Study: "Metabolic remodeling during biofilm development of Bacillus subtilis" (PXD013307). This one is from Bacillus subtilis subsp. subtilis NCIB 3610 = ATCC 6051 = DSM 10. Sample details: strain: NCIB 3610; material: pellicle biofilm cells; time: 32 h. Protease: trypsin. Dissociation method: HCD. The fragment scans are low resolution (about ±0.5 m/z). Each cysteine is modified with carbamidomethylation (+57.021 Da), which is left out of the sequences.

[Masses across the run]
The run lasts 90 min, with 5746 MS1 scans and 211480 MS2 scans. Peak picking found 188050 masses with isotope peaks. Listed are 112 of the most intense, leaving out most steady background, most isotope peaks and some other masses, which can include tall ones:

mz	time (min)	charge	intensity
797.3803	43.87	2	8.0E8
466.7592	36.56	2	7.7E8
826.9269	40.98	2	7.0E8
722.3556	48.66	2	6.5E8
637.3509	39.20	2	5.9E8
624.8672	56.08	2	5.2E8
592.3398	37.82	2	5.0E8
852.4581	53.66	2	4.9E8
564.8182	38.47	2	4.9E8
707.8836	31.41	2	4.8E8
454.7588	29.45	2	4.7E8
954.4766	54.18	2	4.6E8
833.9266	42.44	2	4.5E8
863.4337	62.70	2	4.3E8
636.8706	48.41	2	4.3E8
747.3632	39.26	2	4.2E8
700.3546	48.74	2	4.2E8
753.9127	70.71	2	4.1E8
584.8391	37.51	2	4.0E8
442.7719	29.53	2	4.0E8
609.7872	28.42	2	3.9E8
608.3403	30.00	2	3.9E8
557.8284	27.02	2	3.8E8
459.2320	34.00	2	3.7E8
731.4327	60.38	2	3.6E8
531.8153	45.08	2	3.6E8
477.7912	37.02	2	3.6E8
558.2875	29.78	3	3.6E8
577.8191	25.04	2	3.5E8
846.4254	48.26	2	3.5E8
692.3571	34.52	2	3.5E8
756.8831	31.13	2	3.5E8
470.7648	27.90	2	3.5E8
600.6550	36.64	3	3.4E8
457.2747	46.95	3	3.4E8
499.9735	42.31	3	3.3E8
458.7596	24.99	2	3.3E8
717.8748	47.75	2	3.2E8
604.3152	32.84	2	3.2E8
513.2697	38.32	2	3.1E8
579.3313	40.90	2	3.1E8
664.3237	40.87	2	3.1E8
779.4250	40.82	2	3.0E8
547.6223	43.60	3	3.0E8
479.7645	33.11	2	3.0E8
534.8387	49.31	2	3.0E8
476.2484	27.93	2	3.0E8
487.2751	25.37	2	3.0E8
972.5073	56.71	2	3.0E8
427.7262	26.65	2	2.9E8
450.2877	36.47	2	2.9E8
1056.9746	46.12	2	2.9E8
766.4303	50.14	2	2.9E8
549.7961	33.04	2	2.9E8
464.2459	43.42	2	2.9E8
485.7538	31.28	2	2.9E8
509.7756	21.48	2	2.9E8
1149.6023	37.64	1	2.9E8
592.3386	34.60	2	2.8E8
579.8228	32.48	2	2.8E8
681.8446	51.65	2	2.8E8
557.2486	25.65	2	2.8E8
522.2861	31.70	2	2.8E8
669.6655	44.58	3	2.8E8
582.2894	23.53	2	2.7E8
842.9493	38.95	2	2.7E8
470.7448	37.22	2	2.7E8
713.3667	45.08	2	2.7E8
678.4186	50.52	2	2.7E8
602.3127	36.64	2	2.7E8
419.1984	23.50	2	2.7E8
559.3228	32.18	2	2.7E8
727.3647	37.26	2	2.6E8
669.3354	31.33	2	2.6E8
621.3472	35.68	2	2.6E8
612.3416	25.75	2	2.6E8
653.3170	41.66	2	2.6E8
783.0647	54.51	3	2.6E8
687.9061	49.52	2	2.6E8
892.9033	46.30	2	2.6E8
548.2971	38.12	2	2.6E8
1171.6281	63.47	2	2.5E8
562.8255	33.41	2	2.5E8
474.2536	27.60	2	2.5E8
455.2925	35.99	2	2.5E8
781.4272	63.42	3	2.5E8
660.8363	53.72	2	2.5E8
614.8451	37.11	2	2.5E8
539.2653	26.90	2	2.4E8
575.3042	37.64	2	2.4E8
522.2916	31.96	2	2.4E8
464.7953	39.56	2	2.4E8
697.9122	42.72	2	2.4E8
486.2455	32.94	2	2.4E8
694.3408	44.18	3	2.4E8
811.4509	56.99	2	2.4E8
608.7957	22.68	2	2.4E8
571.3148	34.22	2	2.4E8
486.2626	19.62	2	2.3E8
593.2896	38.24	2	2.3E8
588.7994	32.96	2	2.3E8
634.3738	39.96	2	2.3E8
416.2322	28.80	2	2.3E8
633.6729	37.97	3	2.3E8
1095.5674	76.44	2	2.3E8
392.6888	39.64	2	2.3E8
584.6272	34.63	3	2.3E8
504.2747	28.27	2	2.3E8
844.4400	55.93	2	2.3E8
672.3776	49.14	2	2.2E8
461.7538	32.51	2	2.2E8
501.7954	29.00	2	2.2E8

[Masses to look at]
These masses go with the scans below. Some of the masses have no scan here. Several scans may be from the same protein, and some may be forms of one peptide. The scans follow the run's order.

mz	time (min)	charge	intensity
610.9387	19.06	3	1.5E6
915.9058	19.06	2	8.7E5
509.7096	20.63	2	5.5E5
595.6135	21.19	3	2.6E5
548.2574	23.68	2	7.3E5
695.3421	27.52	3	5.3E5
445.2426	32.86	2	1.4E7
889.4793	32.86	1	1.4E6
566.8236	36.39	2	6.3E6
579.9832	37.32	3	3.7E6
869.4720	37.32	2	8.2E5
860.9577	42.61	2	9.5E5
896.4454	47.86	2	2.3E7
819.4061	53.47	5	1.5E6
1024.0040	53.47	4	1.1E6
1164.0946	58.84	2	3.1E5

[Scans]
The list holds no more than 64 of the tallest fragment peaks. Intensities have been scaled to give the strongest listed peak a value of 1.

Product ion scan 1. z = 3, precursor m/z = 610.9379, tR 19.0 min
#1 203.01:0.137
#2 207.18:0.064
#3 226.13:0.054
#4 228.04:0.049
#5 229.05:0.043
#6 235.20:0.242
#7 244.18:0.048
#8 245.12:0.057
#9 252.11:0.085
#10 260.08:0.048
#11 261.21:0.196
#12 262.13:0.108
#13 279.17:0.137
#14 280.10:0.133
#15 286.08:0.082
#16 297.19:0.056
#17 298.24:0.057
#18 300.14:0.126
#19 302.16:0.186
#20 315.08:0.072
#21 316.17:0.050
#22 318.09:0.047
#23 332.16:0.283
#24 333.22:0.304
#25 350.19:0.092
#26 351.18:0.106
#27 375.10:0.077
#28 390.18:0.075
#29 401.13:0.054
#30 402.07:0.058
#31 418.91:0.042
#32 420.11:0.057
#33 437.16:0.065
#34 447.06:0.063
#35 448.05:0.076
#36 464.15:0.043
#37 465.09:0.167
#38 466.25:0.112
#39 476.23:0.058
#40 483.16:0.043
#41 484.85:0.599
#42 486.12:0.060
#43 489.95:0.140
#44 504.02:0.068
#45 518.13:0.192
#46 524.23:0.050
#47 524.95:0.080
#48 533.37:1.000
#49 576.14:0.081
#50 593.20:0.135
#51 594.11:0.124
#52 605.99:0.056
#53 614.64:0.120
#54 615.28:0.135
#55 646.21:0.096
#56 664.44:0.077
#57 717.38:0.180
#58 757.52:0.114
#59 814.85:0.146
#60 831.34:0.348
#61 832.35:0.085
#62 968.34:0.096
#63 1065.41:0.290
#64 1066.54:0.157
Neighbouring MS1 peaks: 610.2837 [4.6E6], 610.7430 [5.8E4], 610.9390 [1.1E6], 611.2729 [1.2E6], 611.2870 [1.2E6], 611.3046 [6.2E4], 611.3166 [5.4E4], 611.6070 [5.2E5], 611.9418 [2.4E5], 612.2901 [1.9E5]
Peptide: DSDGEVYPHNAQGAGSAR
Confidence in the match: very strong
Peak annotations: 203.01 = b2, 228.04 = y2-H2O, 300.14 = b3-H2O, 315.08 = y3-H2O, 318.09 = b3, 333.22 = y3, 375.10 = b4, 390.18 = y4, 484.85 = y10++, 486.12 = b5-H2O, 504.02 = b5, 518.13 = y6, 533.37 = y11++, 593.20 = b11++, 615.28 = y12++, 646.21 = y7, 664.44 = y13++, 717.38 = y8, 757.52 = y15++, 814.85 = y16++, 831.34 = y9, 832.35 = y9 iso1, 968.34 = y10, 1065.41 = y11, 1066.54 = y11 iso1

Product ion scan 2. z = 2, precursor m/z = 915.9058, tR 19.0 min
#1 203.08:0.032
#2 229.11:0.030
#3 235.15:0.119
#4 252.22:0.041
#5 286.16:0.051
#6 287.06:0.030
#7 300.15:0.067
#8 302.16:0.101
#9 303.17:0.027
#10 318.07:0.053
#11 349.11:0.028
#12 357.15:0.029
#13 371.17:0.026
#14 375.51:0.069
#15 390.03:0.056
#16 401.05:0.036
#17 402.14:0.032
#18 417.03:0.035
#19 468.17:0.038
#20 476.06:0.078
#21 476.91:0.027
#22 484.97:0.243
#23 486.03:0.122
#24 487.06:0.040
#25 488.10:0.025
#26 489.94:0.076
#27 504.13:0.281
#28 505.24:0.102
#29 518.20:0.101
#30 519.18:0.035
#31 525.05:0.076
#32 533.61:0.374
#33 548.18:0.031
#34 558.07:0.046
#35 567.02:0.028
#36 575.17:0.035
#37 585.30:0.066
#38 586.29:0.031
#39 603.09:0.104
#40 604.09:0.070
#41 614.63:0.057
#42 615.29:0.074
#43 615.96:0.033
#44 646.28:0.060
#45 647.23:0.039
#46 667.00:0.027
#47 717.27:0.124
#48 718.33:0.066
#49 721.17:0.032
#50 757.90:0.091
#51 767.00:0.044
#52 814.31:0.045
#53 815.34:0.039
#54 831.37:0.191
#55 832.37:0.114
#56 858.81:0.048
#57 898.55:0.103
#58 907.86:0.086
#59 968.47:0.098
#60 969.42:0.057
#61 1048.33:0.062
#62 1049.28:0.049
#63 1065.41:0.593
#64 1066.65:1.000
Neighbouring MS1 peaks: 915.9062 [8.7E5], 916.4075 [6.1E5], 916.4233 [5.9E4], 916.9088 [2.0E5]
The same neutral mass as scan 1, in a different charge state and at about the same time. The peaks in common include that scan's y6, y7, y8, y9, y10, y10++, y11 and y11++.
Peptide: DSDGEVYPHNAQGAGSAR
Confidence in the match: very strong
Peak annotations: 203.08 = b2, 229.11 = y2-NH3, 300.15 = b3-H2O, 318.07 = b3, 357.15 = b4-H2O, 390.03 = y4, 484.97 = y10++, 504.13 = b5, 505.24 = b5 iso1, 518.20 = y6, 519.18 = y6 iso1, 533.61 = y11++, 575.17 = a6, 603.09 = b6, 646.28 = y7, 717.27 = y8, 718.33 = y8 iso1, 814.31 = y9-NH3, 831.37 = y9, 832.37 = y9 iso1, 907.86 = precursor-NH3++, 968.47 = y10, 969.42 = y10 iso1, 1065.41 = y11

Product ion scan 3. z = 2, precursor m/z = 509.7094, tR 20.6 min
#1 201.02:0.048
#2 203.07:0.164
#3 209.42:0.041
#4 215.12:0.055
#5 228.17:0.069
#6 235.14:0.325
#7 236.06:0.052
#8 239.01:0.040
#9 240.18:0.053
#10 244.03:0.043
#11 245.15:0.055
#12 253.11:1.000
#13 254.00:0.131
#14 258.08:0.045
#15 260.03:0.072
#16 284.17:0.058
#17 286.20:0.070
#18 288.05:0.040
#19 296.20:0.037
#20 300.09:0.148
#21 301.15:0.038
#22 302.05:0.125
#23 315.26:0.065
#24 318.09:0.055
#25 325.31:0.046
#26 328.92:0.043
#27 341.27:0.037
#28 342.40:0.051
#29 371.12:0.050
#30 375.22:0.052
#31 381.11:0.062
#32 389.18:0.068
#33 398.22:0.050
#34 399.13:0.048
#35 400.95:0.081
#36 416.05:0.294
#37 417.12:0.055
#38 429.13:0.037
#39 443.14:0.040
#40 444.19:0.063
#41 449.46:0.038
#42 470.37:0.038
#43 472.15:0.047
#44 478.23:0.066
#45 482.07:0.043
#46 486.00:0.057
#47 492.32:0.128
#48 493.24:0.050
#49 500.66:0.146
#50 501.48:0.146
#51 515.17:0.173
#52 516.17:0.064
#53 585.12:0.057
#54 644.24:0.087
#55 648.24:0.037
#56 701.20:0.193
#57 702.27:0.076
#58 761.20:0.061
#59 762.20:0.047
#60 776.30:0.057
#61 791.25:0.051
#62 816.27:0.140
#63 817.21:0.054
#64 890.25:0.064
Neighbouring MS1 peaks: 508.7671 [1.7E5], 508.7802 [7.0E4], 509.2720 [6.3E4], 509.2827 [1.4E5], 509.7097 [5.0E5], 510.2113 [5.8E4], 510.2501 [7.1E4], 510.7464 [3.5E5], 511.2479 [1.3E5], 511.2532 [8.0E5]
Against scan 1, this peptide measures about 812.39 Da lighter. Shared peaks include scan 1's b2 and b3. Moved by the same mass: that scan's y11 to 253.11 (y2 here).
Peptide: DSDGEVYPH
Confidence in the match: very strong
Peak annotations: 203.07 = b2, 235.14 = y2-H2O, 253.11 = y2, 300.09 = b3-H2O, 318.09 = b3, 416.05 = y3, 417.12 = y3 iso1, 486.00 = b5-H2O, 500.66 = precursor-H2O++, 515.17 = y4, 516.17 = y4 iso1, 585.12 = b6-H2O, 644.24 = y5, 701.20 = y6, 702.27 = y6 iso1, 816.27 = y7, 817.21 = y7 iso1

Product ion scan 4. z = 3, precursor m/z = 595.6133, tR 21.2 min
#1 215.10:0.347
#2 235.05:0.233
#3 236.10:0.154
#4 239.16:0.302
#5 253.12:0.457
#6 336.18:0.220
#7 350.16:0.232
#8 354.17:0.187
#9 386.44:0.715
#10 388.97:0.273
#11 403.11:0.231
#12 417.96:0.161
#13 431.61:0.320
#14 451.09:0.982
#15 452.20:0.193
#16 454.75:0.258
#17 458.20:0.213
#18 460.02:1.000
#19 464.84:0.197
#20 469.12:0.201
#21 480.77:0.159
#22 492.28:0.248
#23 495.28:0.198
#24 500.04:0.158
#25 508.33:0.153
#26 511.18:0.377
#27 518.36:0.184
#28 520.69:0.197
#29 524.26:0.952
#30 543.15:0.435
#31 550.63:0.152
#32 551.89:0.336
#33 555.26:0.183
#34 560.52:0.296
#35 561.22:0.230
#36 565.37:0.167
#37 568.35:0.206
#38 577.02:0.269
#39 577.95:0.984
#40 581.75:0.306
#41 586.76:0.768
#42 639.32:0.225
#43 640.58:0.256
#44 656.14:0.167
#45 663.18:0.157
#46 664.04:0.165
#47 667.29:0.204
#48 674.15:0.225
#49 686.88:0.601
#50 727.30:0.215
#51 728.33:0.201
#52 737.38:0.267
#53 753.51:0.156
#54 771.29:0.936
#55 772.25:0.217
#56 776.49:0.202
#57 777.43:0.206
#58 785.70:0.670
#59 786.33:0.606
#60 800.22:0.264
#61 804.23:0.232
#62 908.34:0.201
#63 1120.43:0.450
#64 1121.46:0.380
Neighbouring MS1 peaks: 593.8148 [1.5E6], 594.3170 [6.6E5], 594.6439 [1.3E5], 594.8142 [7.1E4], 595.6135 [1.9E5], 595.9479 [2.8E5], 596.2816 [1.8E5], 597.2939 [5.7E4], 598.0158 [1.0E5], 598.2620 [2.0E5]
Peptide: TIPTHDPDHPYGYGSK
Confidence in the match: very strong
Peak annotations: 215.10 = b2, 454.75 = y8++, 511.18 = y5, 524.26 = y14+++, 561.22 = y10++, 674.15 = y6, 686.88 = y12++, 737.38 = y13++, 771.29 = y7, 772.25 = y7 iso1, 776.49 = b14++, 785.70 = y14++, 908.34 = y8, 1120.43 = y10, 1121.46 = y10 iso1

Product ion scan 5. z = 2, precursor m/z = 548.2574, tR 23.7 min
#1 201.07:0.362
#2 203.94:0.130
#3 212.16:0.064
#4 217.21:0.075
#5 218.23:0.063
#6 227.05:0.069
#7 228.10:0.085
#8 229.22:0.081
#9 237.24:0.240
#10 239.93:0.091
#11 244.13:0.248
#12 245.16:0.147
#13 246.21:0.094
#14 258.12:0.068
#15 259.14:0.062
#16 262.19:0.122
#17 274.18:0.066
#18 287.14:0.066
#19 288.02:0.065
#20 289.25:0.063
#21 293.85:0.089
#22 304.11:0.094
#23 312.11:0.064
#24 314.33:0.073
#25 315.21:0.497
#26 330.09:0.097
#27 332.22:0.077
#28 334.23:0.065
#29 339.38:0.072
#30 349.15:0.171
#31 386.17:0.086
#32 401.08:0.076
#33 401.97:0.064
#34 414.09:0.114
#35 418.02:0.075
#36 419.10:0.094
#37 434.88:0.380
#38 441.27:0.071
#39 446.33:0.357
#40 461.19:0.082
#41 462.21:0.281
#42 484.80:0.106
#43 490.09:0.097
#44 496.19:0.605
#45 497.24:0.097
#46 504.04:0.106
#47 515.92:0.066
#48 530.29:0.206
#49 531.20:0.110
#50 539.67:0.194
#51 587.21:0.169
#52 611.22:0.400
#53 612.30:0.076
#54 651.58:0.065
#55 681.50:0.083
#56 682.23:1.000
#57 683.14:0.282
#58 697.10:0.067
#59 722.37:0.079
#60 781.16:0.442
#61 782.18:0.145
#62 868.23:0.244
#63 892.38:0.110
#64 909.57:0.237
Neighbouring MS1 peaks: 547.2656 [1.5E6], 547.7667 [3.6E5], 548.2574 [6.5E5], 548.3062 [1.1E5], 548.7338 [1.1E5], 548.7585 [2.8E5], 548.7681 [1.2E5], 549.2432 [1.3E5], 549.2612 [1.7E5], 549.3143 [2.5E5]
Peptide: GEQVADFSSR
Confidence in the match: very strong
Peak annotations: 244.13 = y2-H2O, 262.19 = y2, 287.14 = a3, 315.21 = b3, 332.22 = y3-NH3, 349.15 = y3, 386.17 = a4, 414.09 = b4, 446.33 = y8-H2O++, 496.19 = y4, 497.24 = y4 iso1, 611.22 = y5, 612.30 = y5 iso1, 682.23 = y6, 683.14 = y6 iso1, 781.16 = y7, 782.18 = y7 iso1, 892.38 = y8-NH3, 909.57 = y8

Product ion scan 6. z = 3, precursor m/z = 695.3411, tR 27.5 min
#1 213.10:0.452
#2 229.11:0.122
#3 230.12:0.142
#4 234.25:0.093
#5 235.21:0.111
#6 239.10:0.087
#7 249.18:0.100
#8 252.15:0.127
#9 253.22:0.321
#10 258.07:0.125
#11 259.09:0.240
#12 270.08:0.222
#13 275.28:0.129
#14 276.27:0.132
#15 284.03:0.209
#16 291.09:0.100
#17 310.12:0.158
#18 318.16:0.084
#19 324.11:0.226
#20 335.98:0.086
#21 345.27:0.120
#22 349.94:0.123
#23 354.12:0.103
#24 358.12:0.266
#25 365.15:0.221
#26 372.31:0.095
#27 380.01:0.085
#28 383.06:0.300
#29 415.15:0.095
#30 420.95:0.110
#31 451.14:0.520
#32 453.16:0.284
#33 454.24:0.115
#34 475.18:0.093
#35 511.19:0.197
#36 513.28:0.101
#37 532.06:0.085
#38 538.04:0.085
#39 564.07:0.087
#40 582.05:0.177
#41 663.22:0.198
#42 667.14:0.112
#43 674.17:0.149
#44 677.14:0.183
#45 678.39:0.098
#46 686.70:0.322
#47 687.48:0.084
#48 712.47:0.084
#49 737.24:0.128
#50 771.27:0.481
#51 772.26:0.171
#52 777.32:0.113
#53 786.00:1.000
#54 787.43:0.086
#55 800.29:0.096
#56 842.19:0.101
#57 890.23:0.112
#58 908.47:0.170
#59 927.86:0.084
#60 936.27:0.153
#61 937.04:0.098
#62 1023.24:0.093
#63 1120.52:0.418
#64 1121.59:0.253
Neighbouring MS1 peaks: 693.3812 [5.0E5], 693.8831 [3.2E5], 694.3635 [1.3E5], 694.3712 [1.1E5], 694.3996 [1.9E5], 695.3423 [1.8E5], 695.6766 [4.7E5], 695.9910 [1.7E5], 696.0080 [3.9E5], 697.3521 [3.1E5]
Relative to scan 4, this peptide measures about 299.18 Da heavier. Recurring here: that scan's y5, y6, y7, y8, y10, y12++, y13++ and y14++.
Peptide: IVSTIPTHDPDHPYGYGSK
Confidence in the match: very strong
Peak annotations: 213.10 = b2, 234.25 = y2, 291.09 = y3, 511.19 = y5, 674.17 = y6, 686.70 = y12++, 712.47 = b7, 737.24 = y13++, 771.27 = y7, 772.26 = y7 iso1, 786.00 = y14++, 787.43 = b14++, 842.19 = y15++, 908.47 = y8, 1023.24 = y9, 1120.52 = y10, 1121.59 = y10 iso1

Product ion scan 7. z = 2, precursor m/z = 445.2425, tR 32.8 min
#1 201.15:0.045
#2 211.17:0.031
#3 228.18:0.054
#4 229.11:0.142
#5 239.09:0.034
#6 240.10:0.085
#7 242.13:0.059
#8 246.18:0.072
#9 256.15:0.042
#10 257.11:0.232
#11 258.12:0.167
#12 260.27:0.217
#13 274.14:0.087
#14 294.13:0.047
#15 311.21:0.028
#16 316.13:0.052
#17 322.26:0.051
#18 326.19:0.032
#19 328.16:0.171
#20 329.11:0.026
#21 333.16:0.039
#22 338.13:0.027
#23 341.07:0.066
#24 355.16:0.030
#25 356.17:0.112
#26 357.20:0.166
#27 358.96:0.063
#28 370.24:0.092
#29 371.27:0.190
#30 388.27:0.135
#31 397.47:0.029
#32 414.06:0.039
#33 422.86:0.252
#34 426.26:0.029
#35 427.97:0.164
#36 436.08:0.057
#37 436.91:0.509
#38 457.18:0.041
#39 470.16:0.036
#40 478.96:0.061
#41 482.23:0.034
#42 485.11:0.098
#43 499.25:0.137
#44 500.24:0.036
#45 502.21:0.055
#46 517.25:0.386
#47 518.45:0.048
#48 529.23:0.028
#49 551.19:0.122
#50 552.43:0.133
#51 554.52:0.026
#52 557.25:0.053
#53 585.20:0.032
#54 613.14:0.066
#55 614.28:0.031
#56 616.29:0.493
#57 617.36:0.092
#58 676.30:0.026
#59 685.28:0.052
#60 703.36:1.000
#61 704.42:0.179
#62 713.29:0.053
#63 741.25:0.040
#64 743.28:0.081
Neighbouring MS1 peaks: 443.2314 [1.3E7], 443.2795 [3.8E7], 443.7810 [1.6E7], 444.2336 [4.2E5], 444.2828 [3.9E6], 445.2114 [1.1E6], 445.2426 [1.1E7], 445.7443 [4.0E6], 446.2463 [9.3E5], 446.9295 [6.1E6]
Peptide: WSVEQIK
Confidence in the match: very strong
Peak annotations: 242.13 = y2-H2O, 246.18 = a2, 256.15 = b2-H2O, 260.27 = y2, 274.14 = b2, 355.16 = b3-H2O, 370.24 = y3-H2O, 371.27 = y3-NH3, 388.27 = y3, 499.25 = y4-H2O, 502.21 = b4, 517.25 = y4, 613.14 = b5-NH3, 614.28 = b5-NH3 iso1, 616.29 = y5, 617.36 = y5 iso1, 685.28 = y6-H2O, 703.36 = y6, 704.42 = y6 iso1, 743.28 = b6

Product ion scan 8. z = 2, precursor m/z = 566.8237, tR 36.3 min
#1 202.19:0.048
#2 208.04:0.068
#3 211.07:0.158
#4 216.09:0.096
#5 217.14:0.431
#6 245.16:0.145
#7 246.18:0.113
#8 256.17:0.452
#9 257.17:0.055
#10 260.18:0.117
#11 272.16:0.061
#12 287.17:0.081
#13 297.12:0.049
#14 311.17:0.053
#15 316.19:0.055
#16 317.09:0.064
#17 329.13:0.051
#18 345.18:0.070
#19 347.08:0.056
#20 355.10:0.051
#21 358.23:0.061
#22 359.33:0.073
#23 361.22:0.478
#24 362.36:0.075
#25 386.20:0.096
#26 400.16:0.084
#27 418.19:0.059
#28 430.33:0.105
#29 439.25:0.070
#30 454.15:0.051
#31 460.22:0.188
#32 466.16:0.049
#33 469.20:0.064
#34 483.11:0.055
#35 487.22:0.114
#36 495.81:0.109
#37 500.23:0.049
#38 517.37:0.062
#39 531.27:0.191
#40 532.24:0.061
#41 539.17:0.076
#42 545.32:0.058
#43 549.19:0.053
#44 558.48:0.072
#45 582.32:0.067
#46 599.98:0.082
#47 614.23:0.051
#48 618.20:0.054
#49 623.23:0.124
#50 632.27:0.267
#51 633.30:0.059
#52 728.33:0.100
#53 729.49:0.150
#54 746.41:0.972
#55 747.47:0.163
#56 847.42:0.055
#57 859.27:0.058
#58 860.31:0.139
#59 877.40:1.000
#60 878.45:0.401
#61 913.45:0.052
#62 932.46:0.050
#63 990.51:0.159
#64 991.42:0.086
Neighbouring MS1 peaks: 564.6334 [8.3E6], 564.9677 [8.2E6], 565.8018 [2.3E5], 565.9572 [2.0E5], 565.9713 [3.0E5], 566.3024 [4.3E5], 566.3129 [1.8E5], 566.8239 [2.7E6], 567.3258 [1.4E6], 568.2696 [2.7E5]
Peptide: AAIMNTAVTLK
Confidence in the match: very strong
Peak annotations: 256.17 = b3, 260.18 = y2, 361.22 = y3, 362.36 = y3 iso1, 430.33 = y8-H2O++, 439.25 = y8++, 460.22 = y4, 483.11 = b5-H2O, 495.81 = y9++, 531.27 = y5, 532.24 = y5 iso1, 632.27 = y6, 633.30 = y6 iso1, 728.33 = y7-H2O, 746.41 = y7, 747.47 = y7 iso1, 860.31 = y8-NH3, 877.40 = y8, 878.45 = y8 iso1, 990.51 = y9, 991.42 = y9 iso1

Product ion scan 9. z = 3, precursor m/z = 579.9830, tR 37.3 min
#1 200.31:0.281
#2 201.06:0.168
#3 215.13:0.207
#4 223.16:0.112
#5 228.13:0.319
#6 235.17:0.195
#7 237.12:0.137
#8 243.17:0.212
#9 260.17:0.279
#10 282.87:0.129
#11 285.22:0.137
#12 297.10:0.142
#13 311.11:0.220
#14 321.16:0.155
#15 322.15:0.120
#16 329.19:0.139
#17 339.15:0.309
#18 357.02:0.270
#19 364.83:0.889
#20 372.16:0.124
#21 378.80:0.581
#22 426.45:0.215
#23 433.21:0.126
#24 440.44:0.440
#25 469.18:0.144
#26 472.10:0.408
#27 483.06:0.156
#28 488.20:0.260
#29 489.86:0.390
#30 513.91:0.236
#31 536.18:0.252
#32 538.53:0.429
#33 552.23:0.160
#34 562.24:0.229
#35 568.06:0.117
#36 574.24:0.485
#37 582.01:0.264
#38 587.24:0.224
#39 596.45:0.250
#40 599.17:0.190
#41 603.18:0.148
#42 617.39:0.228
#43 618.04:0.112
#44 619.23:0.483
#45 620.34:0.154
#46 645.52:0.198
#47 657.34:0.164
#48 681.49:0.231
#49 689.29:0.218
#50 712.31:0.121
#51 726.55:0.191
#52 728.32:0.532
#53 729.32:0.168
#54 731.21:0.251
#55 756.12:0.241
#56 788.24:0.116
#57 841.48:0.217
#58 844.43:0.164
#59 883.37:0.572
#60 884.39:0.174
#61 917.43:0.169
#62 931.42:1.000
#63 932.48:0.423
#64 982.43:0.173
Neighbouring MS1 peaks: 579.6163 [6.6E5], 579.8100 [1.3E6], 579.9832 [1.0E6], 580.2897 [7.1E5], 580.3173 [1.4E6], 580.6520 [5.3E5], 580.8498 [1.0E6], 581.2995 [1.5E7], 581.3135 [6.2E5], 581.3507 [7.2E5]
Peptide: QGTSMASPHIAGAVAVIK
Confidence in the match: very strong
Peak annotations: 243.17 = y2-NH3, 260.17 = y2, 364.83 = y8++, 440.44 = b9-H2O++, 488.20 = b5-NH3, 489.86 = y10++, 538.53 = y11++, 574.24 = precursor-H2O+++, 582.01 = y12++, 596.45 = b13-H2O++, 617.39 = y13++, 657.34 = y7, 681.49 = b15-H2O++, 726.55 = y15++, 728.32 = y8, 729.32 = y8 iso1, 841.48 = y9

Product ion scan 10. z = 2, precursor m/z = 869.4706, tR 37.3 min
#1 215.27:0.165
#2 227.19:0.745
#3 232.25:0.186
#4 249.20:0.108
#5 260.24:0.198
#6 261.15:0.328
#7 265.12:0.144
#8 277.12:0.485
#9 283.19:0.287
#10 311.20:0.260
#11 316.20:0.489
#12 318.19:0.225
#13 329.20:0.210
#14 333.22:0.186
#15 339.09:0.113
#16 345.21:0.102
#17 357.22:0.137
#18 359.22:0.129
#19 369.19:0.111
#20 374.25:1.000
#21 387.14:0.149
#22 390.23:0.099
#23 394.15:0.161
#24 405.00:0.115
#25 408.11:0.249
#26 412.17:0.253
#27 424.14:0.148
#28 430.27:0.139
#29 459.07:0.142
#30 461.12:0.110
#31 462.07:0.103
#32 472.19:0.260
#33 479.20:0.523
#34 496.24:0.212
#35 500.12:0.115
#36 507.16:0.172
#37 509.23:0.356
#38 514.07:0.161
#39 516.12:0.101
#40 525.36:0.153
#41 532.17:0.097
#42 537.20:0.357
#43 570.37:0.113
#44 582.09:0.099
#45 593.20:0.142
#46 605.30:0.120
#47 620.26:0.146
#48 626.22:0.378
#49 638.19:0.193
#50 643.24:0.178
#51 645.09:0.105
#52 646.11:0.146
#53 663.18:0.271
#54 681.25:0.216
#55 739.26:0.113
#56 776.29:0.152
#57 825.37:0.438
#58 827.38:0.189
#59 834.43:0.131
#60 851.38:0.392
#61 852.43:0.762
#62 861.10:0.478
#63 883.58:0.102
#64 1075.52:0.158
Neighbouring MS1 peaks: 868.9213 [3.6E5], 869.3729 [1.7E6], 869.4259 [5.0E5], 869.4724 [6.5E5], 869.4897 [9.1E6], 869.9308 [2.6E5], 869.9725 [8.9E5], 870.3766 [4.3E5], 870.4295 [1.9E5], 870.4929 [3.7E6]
Peptide: QGTSMASPHIAGAVAVIK
Confidence in the match: strong
Peak annotations: 260.24 = y2, 357.22 = b4-NH3, 359.22 = y3, 374.25 = b4, 430.27 = y4, 582.09 = y12++, 663.18 = b7, 1075.52 = y11

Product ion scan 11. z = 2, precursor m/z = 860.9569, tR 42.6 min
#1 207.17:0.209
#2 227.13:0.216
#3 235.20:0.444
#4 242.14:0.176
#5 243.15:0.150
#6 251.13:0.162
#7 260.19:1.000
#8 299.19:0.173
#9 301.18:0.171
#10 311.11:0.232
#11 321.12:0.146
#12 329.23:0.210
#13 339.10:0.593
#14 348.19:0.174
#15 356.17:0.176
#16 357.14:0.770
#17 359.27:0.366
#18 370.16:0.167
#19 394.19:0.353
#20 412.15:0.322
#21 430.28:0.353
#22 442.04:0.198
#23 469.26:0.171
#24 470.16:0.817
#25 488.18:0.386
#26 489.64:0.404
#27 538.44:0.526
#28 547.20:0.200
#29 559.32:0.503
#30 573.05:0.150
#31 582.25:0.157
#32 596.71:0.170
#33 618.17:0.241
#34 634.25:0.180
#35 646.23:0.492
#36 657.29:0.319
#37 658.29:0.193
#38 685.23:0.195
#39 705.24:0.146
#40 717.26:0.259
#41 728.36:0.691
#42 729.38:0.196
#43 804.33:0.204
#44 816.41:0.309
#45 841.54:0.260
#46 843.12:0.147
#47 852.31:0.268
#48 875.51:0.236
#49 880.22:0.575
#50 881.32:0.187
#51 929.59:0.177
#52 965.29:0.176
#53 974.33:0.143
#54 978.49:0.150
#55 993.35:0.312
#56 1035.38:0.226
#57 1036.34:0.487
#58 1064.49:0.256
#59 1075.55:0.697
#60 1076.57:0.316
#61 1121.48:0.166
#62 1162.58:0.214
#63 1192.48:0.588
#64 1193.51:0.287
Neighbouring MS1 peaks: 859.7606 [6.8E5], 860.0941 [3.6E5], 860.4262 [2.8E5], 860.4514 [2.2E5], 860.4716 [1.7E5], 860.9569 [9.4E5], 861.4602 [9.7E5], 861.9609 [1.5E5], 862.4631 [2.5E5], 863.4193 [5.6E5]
Relative to scan 10, the neutral mass is about 17.03 Da lighter. The peaks in common include that scan's y2, y3, y4 and y11. Moved by the same mass: scan 10's b4 to 357.14, b7 to 646.23.
Peptide: (-17.03)-QGTSMASPHIAGAVAVIK
Confidence in the match: very strong
Peak annotations: 242.14 = a3 or y2-H2O, 260.19 = y2, 329.23 = a4, 339.10 = b4-H2O, 357.14 = b4, 359.27 = y3, 430.28 = y4, 470.16 = b5-H2O, 488.18 = b5, 489.64 = y10++, 538.44 = y11++, 559.32 = b6, 596.71 = b13++, 618.17 = a7, 646.23 = b7, 657.29 = y7, 728.36 = y8, 729.38 = y8 iso1, 841.54 = y9, 880.22 = b9, 881.32 = b9 iso1, 978.49 = y10, 993.35 = b10, 1064.49 = b11, 1075.55 = y11, 1076.57 = y11 iso1, 1121.48 = b12, 1162.58 = y12, 1192.48 = b13, 1193.51 = b13 iso1

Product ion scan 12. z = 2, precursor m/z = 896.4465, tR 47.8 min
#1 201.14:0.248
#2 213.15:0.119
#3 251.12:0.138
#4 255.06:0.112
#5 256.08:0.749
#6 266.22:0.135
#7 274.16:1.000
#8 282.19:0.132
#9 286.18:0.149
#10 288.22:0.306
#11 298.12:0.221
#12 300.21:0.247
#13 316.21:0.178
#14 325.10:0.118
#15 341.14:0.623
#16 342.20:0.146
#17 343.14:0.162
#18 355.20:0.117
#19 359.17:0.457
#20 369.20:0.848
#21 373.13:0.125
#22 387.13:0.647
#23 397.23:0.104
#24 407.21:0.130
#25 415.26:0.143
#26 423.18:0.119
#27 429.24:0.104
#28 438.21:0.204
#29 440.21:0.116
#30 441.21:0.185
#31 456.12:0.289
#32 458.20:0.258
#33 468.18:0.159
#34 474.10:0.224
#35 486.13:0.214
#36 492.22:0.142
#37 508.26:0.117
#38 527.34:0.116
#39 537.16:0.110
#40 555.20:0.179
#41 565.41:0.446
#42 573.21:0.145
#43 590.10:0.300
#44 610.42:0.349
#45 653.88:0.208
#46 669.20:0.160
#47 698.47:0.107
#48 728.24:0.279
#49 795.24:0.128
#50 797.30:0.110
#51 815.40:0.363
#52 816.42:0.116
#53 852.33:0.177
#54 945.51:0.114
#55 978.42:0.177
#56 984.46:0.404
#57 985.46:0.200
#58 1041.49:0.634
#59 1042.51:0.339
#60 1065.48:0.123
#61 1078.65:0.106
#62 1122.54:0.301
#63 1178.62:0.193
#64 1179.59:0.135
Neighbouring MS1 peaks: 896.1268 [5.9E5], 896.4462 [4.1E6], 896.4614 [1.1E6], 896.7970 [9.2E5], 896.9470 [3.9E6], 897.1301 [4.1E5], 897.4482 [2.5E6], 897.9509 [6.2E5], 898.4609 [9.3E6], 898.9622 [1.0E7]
Peptide: ADSLVSPGSYSYGTFLK
Confidence in the match: very strong
Peak annotations: 256.08 = b3-H2O, 274.16 = b3, 359.17 = a4, 369.20 = b4-H2O, 387.13 = b4, 407.21 = y3, 458.20 = a5, 468.18 = b5-H2O, 486.13 = b5, 508.26 = y4, 555.20 = b6-H2O, 565.41 = y5, 573.21 = b6, 610.42 = y11++, 653.88 = y12++, 728.24 = y6, 815.40 = y7, 816.42 = y7 iso1, 978.42 = y8, 1065.48 = y9, 1122.54 = y10

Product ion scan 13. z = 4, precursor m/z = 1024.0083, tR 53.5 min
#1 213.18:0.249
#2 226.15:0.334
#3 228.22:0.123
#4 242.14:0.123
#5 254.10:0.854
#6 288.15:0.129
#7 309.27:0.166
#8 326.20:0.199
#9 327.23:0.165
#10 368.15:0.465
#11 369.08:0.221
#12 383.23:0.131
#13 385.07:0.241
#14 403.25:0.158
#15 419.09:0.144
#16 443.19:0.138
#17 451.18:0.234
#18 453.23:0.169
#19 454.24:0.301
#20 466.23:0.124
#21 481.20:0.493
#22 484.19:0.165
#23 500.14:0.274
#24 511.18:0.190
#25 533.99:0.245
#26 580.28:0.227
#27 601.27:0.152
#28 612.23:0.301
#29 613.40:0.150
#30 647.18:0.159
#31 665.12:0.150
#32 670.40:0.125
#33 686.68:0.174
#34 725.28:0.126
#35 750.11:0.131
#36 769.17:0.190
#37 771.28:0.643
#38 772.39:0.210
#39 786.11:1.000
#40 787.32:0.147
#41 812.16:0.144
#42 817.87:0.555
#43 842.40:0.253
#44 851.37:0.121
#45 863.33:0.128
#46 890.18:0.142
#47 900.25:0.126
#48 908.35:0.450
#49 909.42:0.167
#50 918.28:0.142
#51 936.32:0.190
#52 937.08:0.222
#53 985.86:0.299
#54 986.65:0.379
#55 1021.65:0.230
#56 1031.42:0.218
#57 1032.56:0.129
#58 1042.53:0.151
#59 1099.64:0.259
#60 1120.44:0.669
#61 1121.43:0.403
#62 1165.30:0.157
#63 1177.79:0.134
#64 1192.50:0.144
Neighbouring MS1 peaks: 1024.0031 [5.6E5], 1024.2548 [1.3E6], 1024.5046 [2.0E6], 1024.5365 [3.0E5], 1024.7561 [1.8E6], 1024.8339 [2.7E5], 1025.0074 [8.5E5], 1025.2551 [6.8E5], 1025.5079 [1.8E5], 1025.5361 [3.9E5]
Relative to scan 6, this peptide measures about 2009.00 Da heavier. The peaks in common include that scan's y5, y7, y8, y10 and y15++.
Peptide: GPVMDTWMIKPDISAPGVNIVSTIPTHDPDHPYGYGSK
Confidence in the match: strong
Peak annotations: 226.15 = a3, 254.10 = b3, 385.07 = b4, 454.24 = y4, 500.14 = b5, 511.18 = y5, 580.28 = b10++, 601.27 = b6, 771.28 = y7, 772.39 = y7 iso1, 817.87 = y23+++, 842.40 = y15++, 908.35 = y8, 909.42 = y8 iso1, 918.28 = b8, 936.32 = y17++, 1031.42 = b9, 1032.56 = b9 iso1, 1042.53 = y19++, 1099.64 = y20++, 1120.44 = y10, 1121.43 = y10 iso1, 1177.79 = y22++

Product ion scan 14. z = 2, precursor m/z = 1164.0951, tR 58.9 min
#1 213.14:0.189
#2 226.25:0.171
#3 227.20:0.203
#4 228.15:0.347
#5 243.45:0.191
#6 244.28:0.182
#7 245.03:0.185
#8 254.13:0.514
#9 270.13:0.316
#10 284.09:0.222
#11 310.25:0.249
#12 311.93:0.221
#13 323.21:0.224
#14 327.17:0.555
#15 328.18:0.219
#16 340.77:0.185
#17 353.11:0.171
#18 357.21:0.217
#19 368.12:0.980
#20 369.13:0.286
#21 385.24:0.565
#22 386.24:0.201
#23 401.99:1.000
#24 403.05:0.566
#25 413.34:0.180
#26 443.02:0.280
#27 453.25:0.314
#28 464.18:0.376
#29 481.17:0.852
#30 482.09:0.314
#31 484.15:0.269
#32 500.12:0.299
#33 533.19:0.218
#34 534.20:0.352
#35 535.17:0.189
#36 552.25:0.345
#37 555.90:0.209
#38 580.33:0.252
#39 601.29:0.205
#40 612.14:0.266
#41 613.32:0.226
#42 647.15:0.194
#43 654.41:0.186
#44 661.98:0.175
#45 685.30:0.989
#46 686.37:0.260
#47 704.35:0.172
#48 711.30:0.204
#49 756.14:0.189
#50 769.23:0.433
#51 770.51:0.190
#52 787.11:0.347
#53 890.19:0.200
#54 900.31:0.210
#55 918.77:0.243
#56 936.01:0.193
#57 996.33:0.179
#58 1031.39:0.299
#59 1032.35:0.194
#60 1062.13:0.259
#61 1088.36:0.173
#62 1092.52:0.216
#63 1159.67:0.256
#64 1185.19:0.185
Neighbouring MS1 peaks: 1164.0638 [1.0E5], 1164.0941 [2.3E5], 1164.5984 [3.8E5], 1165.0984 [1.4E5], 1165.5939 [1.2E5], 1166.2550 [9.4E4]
Relative to scan 13, the neutral mass is about 1765.83 Da lighter. Recurring here: scan 13's b3, b4, b5, b6 and b9.
Peptide: GPVMDTWMIKPDISAPGVNIVS
Confidence in the match: very strong
Peak annotations: 254.13 = b3, 357.21 = a4, 385.24 = b4, 386.24 = b4 iso1, 500.12 = b5, 601.29 = b6, 685.30 = y7, 686.37 = y7 iso1, 769.23 = b7-H2O, 900.31 = b8-H2O, 1031.39 = b9, 1032.35 = b9 iso1, 1062.13 = b20++

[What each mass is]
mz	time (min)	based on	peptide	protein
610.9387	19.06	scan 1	DSDGEVYPHNAQGAGSAR	vpr
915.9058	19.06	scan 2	DSDGEVYPHNAQGAGSAR	vpr
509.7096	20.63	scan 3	DSDGEVYPH	vpr
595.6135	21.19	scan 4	TIPTHDPDHPYGYGSK	vpr
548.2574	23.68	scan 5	GEQVADFSSR	vpr
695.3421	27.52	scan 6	IVSTIPTHDPDHPYGYGSK	vpr
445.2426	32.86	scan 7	WSVEQIK	vpr
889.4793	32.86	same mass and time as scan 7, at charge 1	WSVEQIK	vpr
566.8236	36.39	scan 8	AAIMNTAVTLK	vpr
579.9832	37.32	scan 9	QGTSMASPHIAGAVAVIK	vpr
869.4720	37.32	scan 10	QGTSMASPHIAGAVAVIK	vpr
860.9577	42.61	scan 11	(-17.03)-QGTSMASPHIAGAVAVIK	vpr
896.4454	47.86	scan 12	ADSLVSPGSYSYGTFLK	vpr
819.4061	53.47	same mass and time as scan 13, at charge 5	GPVMDTWMIKPDISAPGVNIVSTIPTHDPDHPYGYGSK	vpr
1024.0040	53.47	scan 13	GPVMDTWMIKPDISAPGVNIVSTIPTHDPDHPYGYGSK	vpr
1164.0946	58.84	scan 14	GPVMDTWMIKPDISAPGVNIVS	vpr

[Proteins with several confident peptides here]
- Scans 1, 2, 3, 4, 5, 6, 7, 8, 9, 10, 11, 12, 13 and 14: 11 peptides of Minor extracellular protease Vpr (vpr, P29141). These scans cover residues 483-548, 554-589 and 596-612 of its 806 residues.